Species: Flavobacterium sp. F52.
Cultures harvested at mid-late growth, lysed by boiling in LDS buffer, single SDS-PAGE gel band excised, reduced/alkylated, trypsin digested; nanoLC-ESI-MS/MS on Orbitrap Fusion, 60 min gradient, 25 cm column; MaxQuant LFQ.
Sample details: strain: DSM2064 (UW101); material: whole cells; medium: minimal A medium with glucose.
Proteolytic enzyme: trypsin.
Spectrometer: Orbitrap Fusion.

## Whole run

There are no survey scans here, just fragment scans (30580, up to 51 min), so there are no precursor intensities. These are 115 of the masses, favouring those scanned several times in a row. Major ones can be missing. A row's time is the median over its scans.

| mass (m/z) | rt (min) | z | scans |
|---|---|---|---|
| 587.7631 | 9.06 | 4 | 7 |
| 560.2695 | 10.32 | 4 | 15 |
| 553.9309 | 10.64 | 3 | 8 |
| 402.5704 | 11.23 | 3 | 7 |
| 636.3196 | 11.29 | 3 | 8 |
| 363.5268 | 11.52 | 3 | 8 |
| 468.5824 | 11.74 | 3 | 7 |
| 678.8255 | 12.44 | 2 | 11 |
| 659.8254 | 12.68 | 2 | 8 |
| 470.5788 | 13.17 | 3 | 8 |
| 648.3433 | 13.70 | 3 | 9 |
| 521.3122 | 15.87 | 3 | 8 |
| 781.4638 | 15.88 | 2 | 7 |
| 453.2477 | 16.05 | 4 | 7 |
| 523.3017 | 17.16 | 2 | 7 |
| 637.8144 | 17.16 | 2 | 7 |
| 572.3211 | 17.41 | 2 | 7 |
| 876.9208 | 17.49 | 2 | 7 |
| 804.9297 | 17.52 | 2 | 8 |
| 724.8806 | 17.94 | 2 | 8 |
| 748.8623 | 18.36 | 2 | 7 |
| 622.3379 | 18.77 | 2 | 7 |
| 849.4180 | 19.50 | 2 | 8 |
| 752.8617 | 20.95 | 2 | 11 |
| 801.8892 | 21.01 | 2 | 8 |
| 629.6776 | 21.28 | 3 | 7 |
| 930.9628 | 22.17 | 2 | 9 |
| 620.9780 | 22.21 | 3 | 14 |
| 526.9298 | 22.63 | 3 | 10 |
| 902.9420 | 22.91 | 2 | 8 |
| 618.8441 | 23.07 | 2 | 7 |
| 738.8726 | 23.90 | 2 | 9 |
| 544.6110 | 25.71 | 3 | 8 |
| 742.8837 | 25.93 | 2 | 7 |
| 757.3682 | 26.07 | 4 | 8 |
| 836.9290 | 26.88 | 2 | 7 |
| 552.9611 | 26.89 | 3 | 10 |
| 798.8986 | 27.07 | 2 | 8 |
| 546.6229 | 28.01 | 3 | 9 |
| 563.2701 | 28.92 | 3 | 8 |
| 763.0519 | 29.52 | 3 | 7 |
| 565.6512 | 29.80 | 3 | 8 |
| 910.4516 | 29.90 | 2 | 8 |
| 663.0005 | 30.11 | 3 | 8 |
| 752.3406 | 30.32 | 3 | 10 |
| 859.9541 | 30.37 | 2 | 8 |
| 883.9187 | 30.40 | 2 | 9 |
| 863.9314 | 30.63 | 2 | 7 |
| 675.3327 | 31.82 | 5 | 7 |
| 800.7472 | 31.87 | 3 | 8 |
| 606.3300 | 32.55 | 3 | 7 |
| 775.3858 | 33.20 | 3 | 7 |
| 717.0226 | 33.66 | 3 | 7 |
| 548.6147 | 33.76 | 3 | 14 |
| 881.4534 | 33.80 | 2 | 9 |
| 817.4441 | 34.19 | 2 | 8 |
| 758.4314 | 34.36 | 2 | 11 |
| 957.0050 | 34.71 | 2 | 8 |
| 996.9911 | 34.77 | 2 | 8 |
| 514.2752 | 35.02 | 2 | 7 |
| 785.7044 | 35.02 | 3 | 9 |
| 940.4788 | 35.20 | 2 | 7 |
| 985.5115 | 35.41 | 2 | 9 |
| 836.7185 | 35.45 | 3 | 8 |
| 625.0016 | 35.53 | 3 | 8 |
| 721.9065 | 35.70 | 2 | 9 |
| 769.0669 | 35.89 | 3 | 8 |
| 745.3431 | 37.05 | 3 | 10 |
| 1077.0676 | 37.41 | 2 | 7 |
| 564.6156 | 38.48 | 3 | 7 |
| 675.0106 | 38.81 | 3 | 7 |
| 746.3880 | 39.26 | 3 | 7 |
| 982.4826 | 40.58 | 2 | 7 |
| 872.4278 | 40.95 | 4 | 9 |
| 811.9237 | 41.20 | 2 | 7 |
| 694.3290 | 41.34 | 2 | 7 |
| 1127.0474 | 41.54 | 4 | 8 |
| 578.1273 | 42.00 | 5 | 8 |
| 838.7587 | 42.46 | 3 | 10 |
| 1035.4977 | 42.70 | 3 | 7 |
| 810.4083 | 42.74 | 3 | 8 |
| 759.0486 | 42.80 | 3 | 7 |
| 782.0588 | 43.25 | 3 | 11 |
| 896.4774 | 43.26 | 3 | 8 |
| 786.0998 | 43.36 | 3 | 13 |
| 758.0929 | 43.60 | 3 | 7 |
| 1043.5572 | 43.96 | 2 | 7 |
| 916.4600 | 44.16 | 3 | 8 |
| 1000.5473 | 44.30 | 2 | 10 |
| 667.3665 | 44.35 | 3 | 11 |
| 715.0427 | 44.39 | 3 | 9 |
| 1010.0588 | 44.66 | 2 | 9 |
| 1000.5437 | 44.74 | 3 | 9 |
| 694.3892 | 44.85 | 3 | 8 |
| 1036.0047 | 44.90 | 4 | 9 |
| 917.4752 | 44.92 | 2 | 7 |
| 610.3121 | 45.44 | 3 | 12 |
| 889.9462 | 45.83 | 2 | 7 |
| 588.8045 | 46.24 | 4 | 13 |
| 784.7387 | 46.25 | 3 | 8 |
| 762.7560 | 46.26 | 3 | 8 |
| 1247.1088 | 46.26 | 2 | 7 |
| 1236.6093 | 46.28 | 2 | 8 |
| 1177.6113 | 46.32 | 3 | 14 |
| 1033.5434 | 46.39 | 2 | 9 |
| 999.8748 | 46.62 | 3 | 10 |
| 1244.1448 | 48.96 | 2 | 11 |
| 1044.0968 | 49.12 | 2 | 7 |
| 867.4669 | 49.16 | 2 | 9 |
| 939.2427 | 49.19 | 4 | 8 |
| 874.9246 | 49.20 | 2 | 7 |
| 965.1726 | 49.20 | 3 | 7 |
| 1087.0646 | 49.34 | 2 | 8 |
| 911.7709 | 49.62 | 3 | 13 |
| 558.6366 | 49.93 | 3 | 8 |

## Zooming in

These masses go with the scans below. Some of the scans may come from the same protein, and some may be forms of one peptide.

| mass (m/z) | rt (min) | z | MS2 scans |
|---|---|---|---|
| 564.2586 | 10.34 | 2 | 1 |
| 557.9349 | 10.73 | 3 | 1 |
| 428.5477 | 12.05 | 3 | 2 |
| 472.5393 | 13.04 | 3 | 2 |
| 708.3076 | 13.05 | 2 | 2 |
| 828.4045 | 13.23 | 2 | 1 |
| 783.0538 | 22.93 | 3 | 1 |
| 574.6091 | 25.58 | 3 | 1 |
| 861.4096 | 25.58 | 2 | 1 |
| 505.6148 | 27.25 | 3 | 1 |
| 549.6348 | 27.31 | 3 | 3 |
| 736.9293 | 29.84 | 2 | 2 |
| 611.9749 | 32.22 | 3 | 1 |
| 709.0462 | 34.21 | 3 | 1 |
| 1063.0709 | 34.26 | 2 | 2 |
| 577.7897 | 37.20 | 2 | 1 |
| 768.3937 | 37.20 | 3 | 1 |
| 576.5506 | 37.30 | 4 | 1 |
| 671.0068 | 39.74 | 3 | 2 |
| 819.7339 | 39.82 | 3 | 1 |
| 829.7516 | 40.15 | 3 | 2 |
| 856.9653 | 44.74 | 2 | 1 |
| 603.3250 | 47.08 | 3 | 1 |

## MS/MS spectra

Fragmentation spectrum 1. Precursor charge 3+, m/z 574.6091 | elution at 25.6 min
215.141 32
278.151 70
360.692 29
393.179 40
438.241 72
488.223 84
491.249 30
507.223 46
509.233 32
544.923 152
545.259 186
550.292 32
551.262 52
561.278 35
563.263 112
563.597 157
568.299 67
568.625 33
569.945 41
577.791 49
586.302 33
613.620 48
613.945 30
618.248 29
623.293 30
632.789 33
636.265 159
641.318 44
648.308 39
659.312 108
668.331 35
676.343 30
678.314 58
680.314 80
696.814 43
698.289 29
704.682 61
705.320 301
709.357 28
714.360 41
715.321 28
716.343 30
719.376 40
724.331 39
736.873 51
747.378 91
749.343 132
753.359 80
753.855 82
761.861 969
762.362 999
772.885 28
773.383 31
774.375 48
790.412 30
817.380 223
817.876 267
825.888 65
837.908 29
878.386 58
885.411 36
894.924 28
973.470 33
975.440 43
Interpretation: AQLDRYPELENDMK [99%]
From: Exonuclease (NU08_0090, A0A444W4G6, Flavobacterium anhuiense)
Fragment annotation:
  278.151 y2
  393.179 y3
  488.223 y8++
  507.223 y4
  618.248 y5-H2O
  636.265 y5
  696.814 y11-NH3++
  705.320 y11++
  719.376 a6
  747.378 b6
  749.343 y6
  761.861 y12++
  762.362 y12++ iso1
  817.380 y13-NH3++
  817.876 y13-NH3++ iso1
  825.888 y13++
  878.386 y7
  973.470 b8
  975.440 y8

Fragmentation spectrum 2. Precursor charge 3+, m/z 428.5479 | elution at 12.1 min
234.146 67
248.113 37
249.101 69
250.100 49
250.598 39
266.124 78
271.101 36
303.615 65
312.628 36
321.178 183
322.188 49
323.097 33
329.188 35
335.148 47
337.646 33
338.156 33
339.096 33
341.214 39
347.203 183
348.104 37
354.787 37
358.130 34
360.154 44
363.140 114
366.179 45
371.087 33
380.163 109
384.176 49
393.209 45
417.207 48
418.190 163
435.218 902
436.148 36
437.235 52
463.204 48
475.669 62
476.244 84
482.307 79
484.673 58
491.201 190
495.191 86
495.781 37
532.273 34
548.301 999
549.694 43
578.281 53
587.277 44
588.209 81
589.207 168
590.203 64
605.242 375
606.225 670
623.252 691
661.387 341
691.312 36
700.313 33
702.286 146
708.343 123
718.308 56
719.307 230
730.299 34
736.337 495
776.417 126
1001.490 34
Interpretation: QHNQDLINSSK [99%]
From: Chemotaxis protein MotB (motB, A0A1G5FXW6, Flavobacterium anhuiense)
Fragment annotation:
  234.146 y2
  248.113 b2-H2O
  249.101 b2-NH3
  266.124 b2
  303.615 b5-NH3++
  321.178 y3
  322.188 y6-H2O++
  360.154 b6-NH3++
  363.140 b3-NH3
  380.163 b3
  417.207 y4-H2O
  418.190 y4-NH3
  435.218 y4
  491.201 b4-NH3
  495.191 int HNQD
  548.301 y5
  578.281 y10++
  605.242 b5-H2O
  606.225 b5-NH3
  623.252 b5
  661.387 y6
  708.343 a6
  719.307 b6-NH3
  736.337 b6
  776.417 y7
  1001.490 y9-NH3

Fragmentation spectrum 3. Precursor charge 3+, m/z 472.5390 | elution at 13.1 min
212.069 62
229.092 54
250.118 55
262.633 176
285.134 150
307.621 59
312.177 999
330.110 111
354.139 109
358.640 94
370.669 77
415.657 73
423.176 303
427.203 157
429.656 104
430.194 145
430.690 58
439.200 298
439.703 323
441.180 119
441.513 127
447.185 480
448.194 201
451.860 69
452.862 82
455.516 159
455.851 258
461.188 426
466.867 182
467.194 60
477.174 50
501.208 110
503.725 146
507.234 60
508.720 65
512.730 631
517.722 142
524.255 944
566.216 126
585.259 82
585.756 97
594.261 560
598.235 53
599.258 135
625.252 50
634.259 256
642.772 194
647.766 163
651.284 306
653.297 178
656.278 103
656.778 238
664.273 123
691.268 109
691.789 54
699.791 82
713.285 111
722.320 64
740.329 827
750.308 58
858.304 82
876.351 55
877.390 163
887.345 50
Interpretation: NNYFHSEPDHR [99%]
From: Valine--tRNA ligase (valS, A0ABY0LK56, Flavobacterium anhuiense)
Fragment annotation:
  212.069 b2-NH3
  229.092 b2
  262.633 y4++
  285.134 int FH
  312.177 y2
  354.139 int HSE
  370.669 y6++
  427.203 y3
  430.194 y7-H2O++
  430.690 y7-NH3++
  439.200 y7++
  439.703 y7++ iso1
  448.194 int YFH
  466.867 precursor-NH3+++
  501.208 int FHSE
  503.725 y8-H2O++
  507.234 y4-NH3
  512.730 y8++
  524.255 y4
  585.259 y9-H2O++
  585.756 y9-NH3++
  594.261 y9++
  642.772 y10-NH3++
  651.284 y10++
  653.297 y5
  722.320 y6-H2O
  740.329 y6
  877.390 y7

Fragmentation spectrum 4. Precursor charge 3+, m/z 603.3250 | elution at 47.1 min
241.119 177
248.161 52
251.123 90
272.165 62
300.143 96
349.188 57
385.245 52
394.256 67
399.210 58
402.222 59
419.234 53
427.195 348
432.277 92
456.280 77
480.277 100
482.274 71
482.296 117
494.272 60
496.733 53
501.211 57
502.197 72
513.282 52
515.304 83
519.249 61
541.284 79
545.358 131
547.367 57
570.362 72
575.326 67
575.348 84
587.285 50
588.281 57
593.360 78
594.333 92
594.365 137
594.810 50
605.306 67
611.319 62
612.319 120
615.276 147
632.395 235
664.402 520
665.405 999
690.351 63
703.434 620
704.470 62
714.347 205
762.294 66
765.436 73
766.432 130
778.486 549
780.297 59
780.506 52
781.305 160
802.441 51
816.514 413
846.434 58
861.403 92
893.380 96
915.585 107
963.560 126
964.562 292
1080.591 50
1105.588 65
Interpretation: MFPGMSEIVLASILATK [99%]
From: asparaginase (ansA_2, A0AAC9D115, Flavobacterium anhuiense)
Fragment annotation:
  248.161 y2
  251.123 a2
  385.245 int LASI
  432.277 y4
  502.197 int PGMSE
  545.358 y5
  570.362 y11-H2O++
  615.276 int PGMSEI
  632.395 y6
  703.434 y7
  762.294 b7-H2O
  765.436 y15++
  780.297 b7
  816.514 y8
  893.380 b8
  915.585 y9

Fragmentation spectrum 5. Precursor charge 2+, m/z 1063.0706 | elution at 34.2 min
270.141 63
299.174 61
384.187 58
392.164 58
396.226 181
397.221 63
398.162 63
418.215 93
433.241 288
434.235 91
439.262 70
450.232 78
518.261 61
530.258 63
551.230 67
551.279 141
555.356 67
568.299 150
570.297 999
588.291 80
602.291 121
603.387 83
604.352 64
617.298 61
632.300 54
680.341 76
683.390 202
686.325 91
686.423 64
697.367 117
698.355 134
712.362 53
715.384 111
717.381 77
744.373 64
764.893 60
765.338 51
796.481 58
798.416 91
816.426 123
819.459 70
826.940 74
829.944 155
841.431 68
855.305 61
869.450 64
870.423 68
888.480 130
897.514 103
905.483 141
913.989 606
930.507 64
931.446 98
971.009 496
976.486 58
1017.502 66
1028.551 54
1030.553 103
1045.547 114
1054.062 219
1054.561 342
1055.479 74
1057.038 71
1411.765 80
Interpretation: AINPATFTAQNVTLIHQGTK [99%]
Fragment annotation:
  299.174 b3
  384.187 int NPAT
  396.226 b4
  433.241 y4
  450.232 b5-NH3
  518.261 int PATFT
  551.279 b6-NH3
  568.299 b6
  570.297 y5
  683.390 y6
  697.367 b7-H2O
  698.355 b7-NH3
  715.384 b7
  796.481 y7
  798.416 b8-H2O
  816.426 b8
  829.944 y15++
  869.450 b9-H2O
  870.423 b9-NH3
  897.514 y8
  905.483 y17-NH3++
  913.989 y17++
  930.507 b18-H2O++
  971.009 y18++
  1054.062 precursor-H2O++
  1054.561 precursor-NH3++

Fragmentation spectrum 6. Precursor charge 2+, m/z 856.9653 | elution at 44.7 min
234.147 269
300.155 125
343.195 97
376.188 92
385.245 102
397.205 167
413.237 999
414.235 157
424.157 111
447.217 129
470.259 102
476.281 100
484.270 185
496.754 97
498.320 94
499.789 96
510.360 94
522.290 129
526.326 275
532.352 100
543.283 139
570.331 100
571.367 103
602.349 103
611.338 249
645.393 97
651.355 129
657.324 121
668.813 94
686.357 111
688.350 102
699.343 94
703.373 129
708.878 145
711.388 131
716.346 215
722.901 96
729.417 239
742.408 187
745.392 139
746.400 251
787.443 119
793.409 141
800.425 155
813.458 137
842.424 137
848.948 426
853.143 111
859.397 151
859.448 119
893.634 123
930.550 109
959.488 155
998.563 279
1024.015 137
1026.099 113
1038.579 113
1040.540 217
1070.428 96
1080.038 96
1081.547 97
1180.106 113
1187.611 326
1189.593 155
Interpretation: LLADIFNAPFTLYSK [99%]
Fragment annotation:
  234.147 y2
  300.155 int LAD
  376.188 int DIF
  385.245 a4
  397.205 y3
  413.237 b4
  526.326 b5
  611.338 y5
  787.443 b7
  800.425 y14++
  1040.540 y9
  1187.611 y10

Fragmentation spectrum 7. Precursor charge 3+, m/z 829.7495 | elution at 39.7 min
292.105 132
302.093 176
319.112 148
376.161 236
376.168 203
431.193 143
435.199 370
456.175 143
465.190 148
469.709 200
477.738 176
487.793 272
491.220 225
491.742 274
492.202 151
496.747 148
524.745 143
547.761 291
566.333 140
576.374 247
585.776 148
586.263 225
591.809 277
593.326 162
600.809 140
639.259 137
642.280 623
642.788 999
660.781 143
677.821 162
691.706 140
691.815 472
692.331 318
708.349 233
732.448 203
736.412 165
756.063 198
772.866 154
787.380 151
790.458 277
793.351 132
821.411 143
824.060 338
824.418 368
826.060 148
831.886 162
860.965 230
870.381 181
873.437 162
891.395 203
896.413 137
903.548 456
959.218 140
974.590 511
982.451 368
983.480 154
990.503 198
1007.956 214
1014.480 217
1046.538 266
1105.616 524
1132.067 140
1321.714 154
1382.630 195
Interpretation: NNFEHNLIEGDVMALDVTSLKK [90%]
Fragment annotation:
  376.161 b3
  431.193 int MALD
  435.199 b7++
  487.793 y9++
  491.742 b8++
  576.374 y5
  642.280 b11++
  691.815 b12++
  790.458 y7
  903.548 y8
  974.590 y9
  1105.616 y10
  1382.630 b12

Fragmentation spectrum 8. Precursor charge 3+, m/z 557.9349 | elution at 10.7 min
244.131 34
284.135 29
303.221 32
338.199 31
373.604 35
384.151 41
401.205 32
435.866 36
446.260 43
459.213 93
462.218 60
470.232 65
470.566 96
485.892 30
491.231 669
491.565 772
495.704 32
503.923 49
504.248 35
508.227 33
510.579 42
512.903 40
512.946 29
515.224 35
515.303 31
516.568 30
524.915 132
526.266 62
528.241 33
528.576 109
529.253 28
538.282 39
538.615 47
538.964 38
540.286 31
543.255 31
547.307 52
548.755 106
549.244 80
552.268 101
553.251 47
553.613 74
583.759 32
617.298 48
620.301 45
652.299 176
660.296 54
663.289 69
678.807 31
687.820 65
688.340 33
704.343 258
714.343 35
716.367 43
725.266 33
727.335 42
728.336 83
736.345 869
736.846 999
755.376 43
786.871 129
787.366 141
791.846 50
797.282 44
Interpretation: VTPAHDM[+15.9949]NDKTLGEK [99%]
From: Valine--tRNA ligase (valS, A0ABY0LK56, Flavobacterium anhuiense)
Fragment annotation:
  338.199 y6++
  401.205 int TLGE
  446.260 y4
  491.231 y13+++
  491.565 y13+++ iso1
  524.915 y14+++
  547.307 y5
  552.268 precursor-NH3+++
  620.301 y11-CH4SO++
  652.299 y11++
  678.807 y12-H2O++
  687.820 y12++
  704.343 y13-CH4SO++
  727.335 y13-H2O++
  736.345 y13++
  736.846 y13++ iso1
  786.871 y14++
  787.366 y14++ iso1

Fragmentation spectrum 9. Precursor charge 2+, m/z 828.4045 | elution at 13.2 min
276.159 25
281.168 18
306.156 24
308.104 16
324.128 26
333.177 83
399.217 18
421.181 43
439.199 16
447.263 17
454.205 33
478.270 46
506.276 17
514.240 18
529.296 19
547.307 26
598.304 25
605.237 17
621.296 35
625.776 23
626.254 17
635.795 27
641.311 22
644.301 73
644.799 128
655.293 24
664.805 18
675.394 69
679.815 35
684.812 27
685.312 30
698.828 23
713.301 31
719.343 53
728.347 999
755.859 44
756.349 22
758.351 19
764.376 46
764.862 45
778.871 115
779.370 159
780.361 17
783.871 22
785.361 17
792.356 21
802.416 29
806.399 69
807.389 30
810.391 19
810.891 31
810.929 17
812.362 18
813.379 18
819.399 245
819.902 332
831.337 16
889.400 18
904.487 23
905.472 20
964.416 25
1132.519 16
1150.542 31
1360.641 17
Against scan 8, the neutral mass is about 15.99 Da lighter. Recurring here: that scan's y5. Shifted by that mass, divided by the ion's charge: scan 8's y11++ to 644.301, y12++ to 679.815, y13++ to 728.347, y14++ to 778.871.
Interpretation: VTPAHDMNDKTLGEK [99%]
From: Valine--tRNA ligase (valS, A0ABY0LK56, Flavobacterium anhuiense)
Fragment annotation:
  276.159 y2
  306.156 int PAH
  324.128 int AHD
  333.177 y3
  421.181 int PAHD
  506.276 b5
  529.296 y5-H2O
  547.307 y5
  621.296 b6
  635.795 y11-NH3++
  644.301 y11++
  675.394 y6
  679.815 y12++
  719.343 y13-H2O++
  728.347 y13++
  778.871 y14++
  779.370 y14++ iso1
  819.399 precursor-H2O++
  819.902 precursor-NH3++
  904.487 y8
  1132.519 y10-H2O
  1150.542 y10

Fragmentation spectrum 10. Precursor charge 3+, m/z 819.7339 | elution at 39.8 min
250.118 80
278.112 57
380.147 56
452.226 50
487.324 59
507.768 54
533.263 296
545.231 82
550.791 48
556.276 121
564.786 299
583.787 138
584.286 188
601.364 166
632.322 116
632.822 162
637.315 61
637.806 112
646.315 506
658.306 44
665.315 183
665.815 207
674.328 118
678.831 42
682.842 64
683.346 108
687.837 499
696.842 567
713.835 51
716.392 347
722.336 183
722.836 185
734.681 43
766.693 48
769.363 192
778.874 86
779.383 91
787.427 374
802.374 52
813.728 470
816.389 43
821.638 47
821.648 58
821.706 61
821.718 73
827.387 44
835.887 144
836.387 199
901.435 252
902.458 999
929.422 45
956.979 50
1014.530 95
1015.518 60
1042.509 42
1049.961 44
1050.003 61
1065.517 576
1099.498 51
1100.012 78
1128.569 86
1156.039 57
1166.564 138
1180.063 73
Interpretation: VGSDWKEVINYTYDADNNIIK [99%]
Fragment annotation:
  250.118 int NY-CO
  278.112 int NY
  380.147 int TYD
  487.324 y4
  507.768 b9++
  533.263 y9++
  545.231 b5
  556.276 b10-NH3++
  564.786 b10++
  583.787 y10++
  584.286 y10++ iso1
  601.364 y5
  637.315 b11-H2O++
  637.806 b11-NH3++
  646.315 b11++
  665.315 y11++
  665.815 y11++ iso1
  687.837 b12-H2O++
  696.842 b12++
  713.835 y12-NH3++
  716.392 y6
  722.336 y12++
  722.836 y12++ iso1
  769.363 b13-H2O++
  778.874 y13++
  787.427 y7
  802.374 b7
  813.728 precursor-H2O+++
  827.387 b14-NH3++
  835.887 b14++
  836.387 b14++ iso1
  901.435 b8
  902.458 y8
  956.979 y16++
  1014.530 b9
  1065.517 y9
  1099.498 b19++
  1128.569 b10
  1156.039 b20++
  1166.564 y10

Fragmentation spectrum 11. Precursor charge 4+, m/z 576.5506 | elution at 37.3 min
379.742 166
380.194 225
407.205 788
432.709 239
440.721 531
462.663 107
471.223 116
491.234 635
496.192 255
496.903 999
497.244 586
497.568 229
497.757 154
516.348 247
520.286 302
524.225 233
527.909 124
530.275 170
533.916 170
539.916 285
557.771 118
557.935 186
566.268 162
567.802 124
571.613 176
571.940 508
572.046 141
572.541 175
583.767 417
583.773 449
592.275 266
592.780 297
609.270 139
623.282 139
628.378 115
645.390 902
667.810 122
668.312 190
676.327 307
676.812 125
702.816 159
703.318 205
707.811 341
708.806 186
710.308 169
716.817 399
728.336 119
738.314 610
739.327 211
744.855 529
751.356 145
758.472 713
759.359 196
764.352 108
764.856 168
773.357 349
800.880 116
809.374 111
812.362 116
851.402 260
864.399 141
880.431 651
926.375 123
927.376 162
Interpretation: HAWEWTDKYGGTILEQLKK [90%]
From: Valine--tRNA ligase (valS, A0ABY0LK56, Flavobacterium anhuiense)
Fragment annotation:
  379.742 y6++
  516.348 y4
  524.225 b4
  572.046 precursor-H2O++++
  609.270 b9++
  645.390 y5
  707.811 b12-H2O++
  710.308 b5
  716.817 b12++
  758.472 y6
  764.352 b13-H2O++
  764.856 b13-H2O++ iso1
  773.357 b13++
  926.375 b7

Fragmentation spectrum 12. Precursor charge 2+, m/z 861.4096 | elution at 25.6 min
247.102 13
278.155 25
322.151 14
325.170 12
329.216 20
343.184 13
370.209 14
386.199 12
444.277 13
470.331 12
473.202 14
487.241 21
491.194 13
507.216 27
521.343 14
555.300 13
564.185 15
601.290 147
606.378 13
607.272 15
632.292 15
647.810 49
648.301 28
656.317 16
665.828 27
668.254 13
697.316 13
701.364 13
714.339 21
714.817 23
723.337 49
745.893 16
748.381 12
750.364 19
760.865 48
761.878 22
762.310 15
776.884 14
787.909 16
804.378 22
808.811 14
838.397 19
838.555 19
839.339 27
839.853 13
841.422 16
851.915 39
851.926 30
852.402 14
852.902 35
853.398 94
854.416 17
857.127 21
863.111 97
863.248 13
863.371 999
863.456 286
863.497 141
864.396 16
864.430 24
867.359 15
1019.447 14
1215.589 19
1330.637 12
The same neutral mass as scan 1, in a different charge state and at about the same time. Shared peaks include that scan's y2, y4 and y12++.
Interpretation: AQLDRYPELENDMK [90%]
From: Exonuclease (NU08_0090, A0A444W4G6, Flavobacterium anhuiense)
Fragment annotation:
  278.155 y2
  487.241 b8++
  507.216 y4
  647.810 y10++
  656.317 b11-H2O++
  714.339 b12-NH3++
  761.878 y12++
  852.402 precursor-H2O++
  852.902 precursor-NH3++
  1215.589 b10

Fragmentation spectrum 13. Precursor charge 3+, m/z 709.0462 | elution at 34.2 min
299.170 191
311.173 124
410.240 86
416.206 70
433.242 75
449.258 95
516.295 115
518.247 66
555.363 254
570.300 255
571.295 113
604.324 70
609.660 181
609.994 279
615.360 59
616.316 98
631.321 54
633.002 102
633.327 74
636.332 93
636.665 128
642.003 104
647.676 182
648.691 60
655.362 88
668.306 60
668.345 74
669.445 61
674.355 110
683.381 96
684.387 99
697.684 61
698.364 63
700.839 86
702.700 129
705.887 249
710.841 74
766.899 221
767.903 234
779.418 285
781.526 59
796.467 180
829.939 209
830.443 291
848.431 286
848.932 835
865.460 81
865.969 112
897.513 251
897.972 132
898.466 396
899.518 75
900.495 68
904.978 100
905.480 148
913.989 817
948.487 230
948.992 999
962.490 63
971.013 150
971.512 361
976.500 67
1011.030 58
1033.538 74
The same neutral mass as scan 5, in a different charge state and at about the same time. The peaks in common include that scan's y4, y5, y6, y7, y8, y15++, y17++ and y18++.
Interpretation: AINPATFTAQNVTLIHQGTK [99%]
Fragment annotation:
  299.170 b3
  416.206 y4-NH3
  433.242 y4
  449.258 y8++
  570.300 y5
  609.660 y17+++
  609.994 y17+++ iso1
  647.676 y18+++
  655.362 y12++
  683.381 y6
  705.887 y13++
  779.418 y14++
  796.467 y7
  829.939 y15++
  830.443 y15++ iso1
  865.460 y16++
  865.969 y16++ iso1
  897.513 y8
  904.978 y17-H2O++
  905.480 y17-NH3++
  913.989 y17++
  962.490 y18-NH3++
  971.013 y18++

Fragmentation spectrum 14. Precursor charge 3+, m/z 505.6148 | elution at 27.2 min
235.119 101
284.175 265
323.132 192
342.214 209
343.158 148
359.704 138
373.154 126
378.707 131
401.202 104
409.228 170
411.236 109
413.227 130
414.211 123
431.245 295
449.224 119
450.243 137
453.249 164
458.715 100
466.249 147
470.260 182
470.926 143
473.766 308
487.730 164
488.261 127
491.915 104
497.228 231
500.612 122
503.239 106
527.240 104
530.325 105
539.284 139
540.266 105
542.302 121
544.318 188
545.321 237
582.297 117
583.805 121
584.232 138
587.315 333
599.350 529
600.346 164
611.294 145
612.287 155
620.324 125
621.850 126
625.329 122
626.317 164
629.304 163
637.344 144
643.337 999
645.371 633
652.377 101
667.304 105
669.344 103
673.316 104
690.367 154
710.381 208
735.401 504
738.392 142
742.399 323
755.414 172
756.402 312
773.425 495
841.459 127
Interpretation: NKVSVDVQTIFHK [99%]
From: Exonuclease (NU08_0090, A0A444W4G6, Flavobacterium anhuiense)
Fragment annotation:
  284.175 y2
  342.214 b3
  343.158 int DVQ
  378.707 y6-NH3++
  401.202 int VSVD
  411.236 b4-H2O
  413.227 y3-H2O
  414.211 y3-NH3
  431.245 y3
  544.318 y4
  587.315 y10++
  625.329 b6-H2O
  626.317 b6-NH3
  643.337 b6
  645.371 y5
  742.399 b7
  755.414 y6-H2O
  756.402 y6-NH3
  773.425 y6

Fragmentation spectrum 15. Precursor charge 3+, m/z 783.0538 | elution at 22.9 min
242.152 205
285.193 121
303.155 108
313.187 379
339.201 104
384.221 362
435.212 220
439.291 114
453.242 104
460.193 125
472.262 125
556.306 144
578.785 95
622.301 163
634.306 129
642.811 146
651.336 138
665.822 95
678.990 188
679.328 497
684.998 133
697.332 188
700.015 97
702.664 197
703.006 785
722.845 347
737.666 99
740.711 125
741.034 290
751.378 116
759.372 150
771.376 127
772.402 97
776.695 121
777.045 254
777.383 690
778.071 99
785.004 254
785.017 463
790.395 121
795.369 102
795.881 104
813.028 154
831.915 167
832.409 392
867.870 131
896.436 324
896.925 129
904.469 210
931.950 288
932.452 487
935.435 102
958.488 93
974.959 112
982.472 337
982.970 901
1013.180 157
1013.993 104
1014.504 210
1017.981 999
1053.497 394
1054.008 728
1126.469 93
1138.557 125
Interpretation: AGLAATAESYKQHN[+0.9840]QDLINSSK [95%]
From: Chemotaxis protein MotB (motB, A0A1G5FXW6, Flavobacterium anhuiense)
Fragment annotation:
  242.152 b3
  285.193 a4
  313.187 b4
  384.221 b5
  435.212 y4
  556.306 b7
  578.785 y10++
  634.306 y11-NH3++
  642.811 y11++
  759.372 y21+++
  777.045 precursor-H2O+++
  777.383 precursor-NH3+++
  831.915 y14++
  896.436 y15++
  904.469 y8
  931.950 y16++
  932.452 y16++ iso1
  935.435 b10
  982.472 y17++
  1013.993 b19++
  1014.504 b19++ iso1
  1017.981 y18++
  1053.497 y19++
  1054.008 y19++ iso1
  1138.557 y21++

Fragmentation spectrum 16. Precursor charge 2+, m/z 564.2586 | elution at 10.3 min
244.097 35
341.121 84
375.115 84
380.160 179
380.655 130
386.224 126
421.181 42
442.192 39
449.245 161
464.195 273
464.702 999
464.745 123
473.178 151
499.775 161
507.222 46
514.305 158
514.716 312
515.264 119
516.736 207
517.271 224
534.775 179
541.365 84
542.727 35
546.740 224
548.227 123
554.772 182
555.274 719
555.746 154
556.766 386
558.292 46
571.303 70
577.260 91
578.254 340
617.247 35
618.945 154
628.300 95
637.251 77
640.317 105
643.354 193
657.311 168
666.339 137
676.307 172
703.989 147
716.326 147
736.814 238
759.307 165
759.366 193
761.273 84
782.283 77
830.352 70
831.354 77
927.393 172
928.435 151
Interpretation: VTPAHDMNDK [90%]
From: Valine--tRNA ligase (valS, A0ABY0LK56, Flavobacterium anhuiense)
Fragment annotation:
  380.160 y6++
  464.195 y8++
  507.222 y4
  555.746 precursor-NH3++
  759.307 y6
  830.352 y7
  927.393 y8

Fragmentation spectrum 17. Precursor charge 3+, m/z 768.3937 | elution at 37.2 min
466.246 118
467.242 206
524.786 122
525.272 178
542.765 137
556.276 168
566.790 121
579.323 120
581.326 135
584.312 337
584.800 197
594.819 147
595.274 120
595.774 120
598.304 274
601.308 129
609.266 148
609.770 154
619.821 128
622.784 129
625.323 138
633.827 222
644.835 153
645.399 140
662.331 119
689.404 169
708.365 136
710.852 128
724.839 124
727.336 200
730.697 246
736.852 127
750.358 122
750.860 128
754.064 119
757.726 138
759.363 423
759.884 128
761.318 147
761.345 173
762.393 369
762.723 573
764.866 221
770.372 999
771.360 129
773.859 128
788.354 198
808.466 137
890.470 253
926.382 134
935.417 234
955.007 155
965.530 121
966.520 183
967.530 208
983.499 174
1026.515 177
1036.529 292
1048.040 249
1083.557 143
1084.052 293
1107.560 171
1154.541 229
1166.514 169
Same neutral mass as scan 11, in a different charge state and at about the same time. Recurring here: that scan's b7, b9++ and y5.
Interpretation: HAWEWTDKYGGTILEQLKK [75%]; or another sequence or form [25%]
From: Valine--tRNA ligase (valS, A0ABY0LK56, Flavobacterium anhuiense), if the peptide is right
Fragment annotation:
  609.266 b9++
  609.770 b9++ iso1
  645.399 y5
  689.404 y12++
  762.393 precursor-H2O+++
  762.723 precursor-NH3+++
  890.470 y15++
  926.382 b7
  955.007 y16++
  1048.040 y17++
  1083.557 y18++
  1084.052 y18++ iso1

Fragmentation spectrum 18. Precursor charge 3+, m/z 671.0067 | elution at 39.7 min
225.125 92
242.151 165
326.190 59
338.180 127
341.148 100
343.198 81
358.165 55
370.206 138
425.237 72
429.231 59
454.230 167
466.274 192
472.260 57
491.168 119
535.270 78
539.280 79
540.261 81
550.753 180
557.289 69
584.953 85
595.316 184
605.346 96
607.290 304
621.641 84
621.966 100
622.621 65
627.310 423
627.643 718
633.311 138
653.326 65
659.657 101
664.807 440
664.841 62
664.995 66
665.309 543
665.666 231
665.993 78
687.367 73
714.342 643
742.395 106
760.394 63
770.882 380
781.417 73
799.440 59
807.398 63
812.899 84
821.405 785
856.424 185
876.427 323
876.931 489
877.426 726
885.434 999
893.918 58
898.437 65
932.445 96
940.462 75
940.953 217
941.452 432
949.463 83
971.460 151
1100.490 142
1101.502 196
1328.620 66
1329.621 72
Interpretation: LQQTLVDIEDNFEKYR [99%]
From: Valine--tRNA ligase (valS, A0ABY0LK56, Flavobacterium anhuiense)
Fragment annotation:
  225.125 b2-NH3
  242.151 b2
  338.180 y2
  343.198 int QTL
  370.206 b3
  429.231 int TLVD
  454.230 b4-NH3
  466.274 y3
  550.753 y8++
  595.316 y4
  607.290 y9++
  633.311 y15+++
  664.807 y10++
  664.995 precursor-H2O+++
  665.309 y10++ iso1
  714.342 y11++
  742.395 y5
  770.882 y12++
  781.417 b7-NH3
  812.899 y13-NH3++
  821.405 y13++
  856.424 y6
  876.427 y14-H2O++
  876.931 y14-NH3++
  877.426 y14-NH3++ iso1
  885.434 y14++
  940.462 y15-H2O++
  940.953 y15-NH3++
  941.452 y15-NH3++ iso1
  949.463 y15++
  971.460 y7
  1100.490 y8
  1328.620 y10
  1329.621 y10 iso1

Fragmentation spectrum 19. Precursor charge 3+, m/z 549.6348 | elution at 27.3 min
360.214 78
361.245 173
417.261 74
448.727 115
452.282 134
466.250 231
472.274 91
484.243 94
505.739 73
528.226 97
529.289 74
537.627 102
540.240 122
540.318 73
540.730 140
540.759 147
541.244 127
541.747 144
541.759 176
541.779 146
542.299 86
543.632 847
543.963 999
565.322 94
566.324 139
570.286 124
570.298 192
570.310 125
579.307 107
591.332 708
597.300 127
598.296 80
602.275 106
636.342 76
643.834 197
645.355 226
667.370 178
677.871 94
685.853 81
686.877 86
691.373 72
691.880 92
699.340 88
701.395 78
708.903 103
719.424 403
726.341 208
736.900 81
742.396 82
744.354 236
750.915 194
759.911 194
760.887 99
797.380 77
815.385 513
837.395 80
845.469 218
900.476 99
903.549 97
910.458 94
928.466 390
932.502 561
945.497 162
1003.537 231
Interpretation: ETDRLEALKTELTK [99%]
From: 3-phosphoshikimate 1-carboxyvinyltransferase (aroA, A0AAC9GI38, Flavobacterium anhuiense)
Fragment annotation:
  360.214 y6++
  361.245 y3
  452.282 y8++
  472.274 y4-H2O
  543.632 precursor-H2O+++
  543.963 precursor-NH3+++
  570.310 b10-H2O++
  579.307 b10++
  591.332 y5
  597.300 b5-H2O
  643.834 b11++
  691.373 b12-H2O++
  691.880 b12-H2O++ iso1
  708.903 y12++
  719.424 y6
  726.341 b6-H2O
  742.396 b13-NH3++
  744.354 b6
  750.915 y13-NH3++
  797.380 b7-H2O
  815.385 b7
  900.476 a8
  903.549 y8
  910.458 b8-H2O
  928.466 b8

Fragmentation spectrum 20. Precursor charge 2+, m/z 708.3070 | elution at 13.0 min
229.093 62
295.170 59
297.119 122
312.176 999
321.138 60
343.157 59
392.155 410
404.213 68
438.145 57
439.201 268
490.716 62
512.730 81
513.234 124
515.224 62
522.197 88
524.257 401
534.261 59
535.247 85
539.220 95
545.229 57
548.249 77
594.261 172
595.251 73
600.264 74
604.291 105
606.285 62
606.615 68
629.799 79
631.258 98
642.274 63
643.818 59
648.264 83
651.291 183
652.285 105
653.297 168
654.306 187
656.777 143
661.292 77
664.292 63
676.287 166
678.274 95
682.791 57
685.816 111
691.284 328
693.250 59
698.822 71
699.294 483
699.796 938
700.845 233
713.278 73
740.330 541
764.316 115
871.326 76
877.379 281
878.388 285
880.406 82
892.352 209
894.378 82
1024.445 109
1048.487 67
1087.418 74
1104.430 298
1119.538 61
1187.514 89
Same neutral mass as scan 3, in a different charge state and at about the same time. The peaks in common include scan 3's y4, y5, y6, y7, y7++, y8++, y9++ and y10++.
Interpretation: NNYFHSEPDHR [99%]
From: Valine--tRNA ligase (valS, A0ABY0LK56, Flavobacterium anhuiense)
Fragment annotation:
  229.093 b2
  312.176 y2
  392.155 b3
  439.201 y7++
  512.730 y8++
  522.197 b4-NH3
  524.257 y4
  539.220 b4
  594.261 y9++
  642.274 y10-H2O++
  651.291 y10++
  653.297 y5
  676.287 b5
  699.294 precursor-H2O++
  699.796 precursor-NH3++
  740.330 y6
  877.379 y7
  878.388 y7 iso1
  892.352 b7
  1024.445 y8
  1087.418 b9-NH3
  1104.430 b9
  1187.514 y9

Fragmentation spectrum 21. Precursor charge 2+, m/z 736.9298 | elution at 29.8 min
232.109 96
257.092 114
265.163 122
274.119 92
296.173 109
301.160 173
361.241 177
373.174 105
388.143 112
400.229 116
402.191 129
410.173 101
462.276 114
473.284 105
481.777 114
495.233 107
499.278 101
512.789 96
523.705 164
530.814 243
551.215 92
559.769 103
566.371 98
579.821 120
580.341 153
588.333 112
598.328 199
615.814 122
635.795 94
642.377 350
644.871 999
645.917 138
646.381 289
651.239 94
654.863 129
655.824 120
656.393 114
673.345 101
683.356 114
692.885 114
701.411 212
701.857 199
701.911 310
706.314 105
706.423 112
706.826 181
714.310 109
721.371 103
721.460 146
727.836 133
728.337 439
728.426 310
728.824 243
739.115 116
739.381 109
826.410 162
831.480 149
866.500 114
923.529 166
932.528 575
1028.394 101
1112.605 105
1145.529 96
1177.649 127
Interpretation: AIIDKTELVETIK [99%]
Fragment annotation:
  361.241 y3
  530.814 y9++
  579.821 y10-NH3++
  588.333 y10++
  598.328 b11-H2O++
  642.377 b6
  644.871 y11++
  654.863 b12-H2O++
  701.411 y12++
  701.911 y12++ iso1
  728.426 precursor-NH3++
  831.480 y7
  866.500 b8-H2O
  932.528 y8
  1112.605 b10

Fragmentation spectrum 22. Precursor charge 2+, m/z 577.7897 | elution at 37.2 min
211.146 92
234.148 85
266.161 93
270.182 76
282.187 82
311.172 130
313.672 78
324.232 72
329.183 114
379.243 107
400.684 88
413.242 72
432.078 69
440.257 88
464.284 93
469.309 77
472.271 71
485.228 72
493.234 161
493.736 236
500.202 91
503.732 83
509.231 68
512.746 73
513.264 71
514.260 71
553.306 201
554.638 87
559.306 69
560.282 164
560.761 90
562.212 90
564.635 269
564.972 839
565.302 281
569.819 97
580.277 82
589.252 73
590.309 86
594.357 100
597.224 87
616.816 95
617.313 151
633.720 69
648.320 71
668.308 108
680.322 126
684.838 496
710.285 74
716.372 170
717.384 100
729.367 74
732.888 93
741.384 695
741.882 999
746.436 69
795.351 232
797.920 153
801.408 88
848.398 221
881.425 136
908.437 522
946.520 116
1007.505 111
Interpretation: FVIDMDSLKS [90%]
Fragment annotation:
  234.148 y2
  680.322 y6
  795.351 y7
  908.437 y8
  1007.505 y9

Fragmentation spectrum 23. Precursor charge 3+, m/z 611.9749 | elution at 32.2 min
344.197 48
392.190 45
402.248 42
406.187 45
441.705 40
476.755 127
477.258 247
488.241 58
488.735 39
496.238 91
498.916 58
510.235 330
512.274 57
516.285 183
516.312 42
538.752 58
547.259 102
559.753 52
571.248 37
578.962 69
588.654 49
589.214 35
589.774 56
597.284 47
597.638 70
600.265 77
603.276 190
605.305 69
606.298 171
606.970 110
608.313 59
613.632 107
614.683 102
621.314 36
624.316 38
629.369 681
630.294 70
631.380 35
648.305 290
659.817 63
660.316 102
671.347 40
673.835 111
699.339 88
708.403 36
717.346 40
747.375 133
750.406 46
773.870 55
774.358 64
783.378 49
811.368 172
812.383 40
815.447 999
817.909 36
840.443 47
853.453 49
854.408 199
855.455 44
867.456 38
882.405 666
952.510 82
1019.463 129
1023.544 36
Interpretation: RFENTYAHWLNNIR [99%]
From: Valine--tRNA ligase (valS, A0ABY0LK56, Flavobacterium anhuiense)
Fragment annotation:
  402.248 y3
  406.187 b6++
  441.705 b7++
  476.755 y7++
  510.235 b8++
  512.274 y8++
  516.285 y4
  547.259 b4
  603.276 b9++
  606.298 precursor-NH3+++
  629.369 y5
  630.294 b5-H2O
  648.305 b5
  659.817 b10++
  660.316 b10++ iso1
  783.378 a6
  811.368 b6
  815.447 y6
  854.408 a7
  882.405 b7
  952.510 y7
  1019.463 b8
  1023.544 y8

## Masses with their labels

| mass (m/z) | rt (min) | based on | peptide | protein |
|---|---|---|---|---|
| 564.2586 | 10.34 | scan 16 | VTPAHDMNDK | valS |
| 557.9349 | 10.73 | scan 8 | VTPAHDM[+15.9949]NDKTLGEK | valS |
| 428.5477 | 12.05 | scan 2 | QHNQDLINSSK | motB |
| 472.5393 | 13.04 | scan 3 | NNYFHSEPDHR | valS |
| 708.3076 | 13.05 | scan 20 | NNYFHSEPDHR | valS |
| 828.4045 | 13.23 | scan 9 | VTPAHDMNDKTLGEK | valS |
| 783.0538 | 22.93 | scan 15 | AGLAATAESYKQHN[+0.9840]QDLINSSK | motB |
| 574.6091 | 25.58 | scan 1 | AQLDRYPELENDMK | Exonuclease (A0A444W4G6) |
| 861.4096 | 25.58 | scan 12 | AQLDRYPELENDMK | Exonuclease (A0A444W4G6) |
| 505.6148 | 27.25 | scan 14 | NKVSVDVQTIFHK | Exonuclease (A0A444W4G6) |
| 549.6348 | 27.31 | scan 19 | ETDRLEALKTELTK | aroA |
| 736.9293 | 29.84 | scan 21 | AIIDKTELVETIK | - |
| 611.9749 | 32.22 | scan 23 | RFENTYAHWLNNIR | valS |
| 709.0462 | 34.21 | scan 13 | AINPATFTAQNVTLIHQGTK | - |
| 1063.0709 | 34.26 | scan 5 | AINPATFTAQNVTLIHQGTK | - |
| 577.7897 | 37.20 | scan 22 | FVIDMDSLKS | - |
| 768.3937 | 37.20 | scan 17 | HAWEWTDKYGGTILEQLKK (uncertain) | valS, if the peptide is right |
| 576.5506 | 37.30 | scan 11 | HAWEWTDKYGGTILEQLKK | valS |
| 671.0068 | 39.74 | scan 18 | LQQTLVDIEDNFEKYR | valS |
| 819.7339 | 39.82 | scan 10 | VGSDWKEVINYTYDADNNIIK | - |
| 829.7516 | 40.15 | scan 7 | NNFEHNLIEGDVMALDVTSLKK | - |
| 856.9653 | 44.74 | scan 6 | LLADIFNAPFTLYSK | - |
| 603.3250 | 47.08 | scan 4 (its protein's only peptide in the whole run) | MFPGMSEIVLASILATK | asparaginase (A0AAC9D115) (rests on one peptide) |

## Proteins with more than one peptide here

- Scans 1, 12 and 14: 2 peptides of Exonuclease (NU08_0090, A0A444W4G6, Flavobacterium anhuiense). These scans cover residues 118-130 and 167-180 of its 256 residues.
- Scans 2 and 15: 2 peptides of Chemotaxis protein MotB (motB, A0A1G5FXW6, Flavobacterium anhuiense). These scans cover residues 52-73 of its 277 residues.
- Scans 3, 8, 9, 11, 16, 18, 20 and 23: 6 peptides of Valine--tRNA ligase (valS, A0ABY0LK56, Flavobacterium anhuiense). These scans cover residues 23-33, 113-131, 272-286, 385-398 and 622-637 of its 877 residues. Scan 17 may belong here too.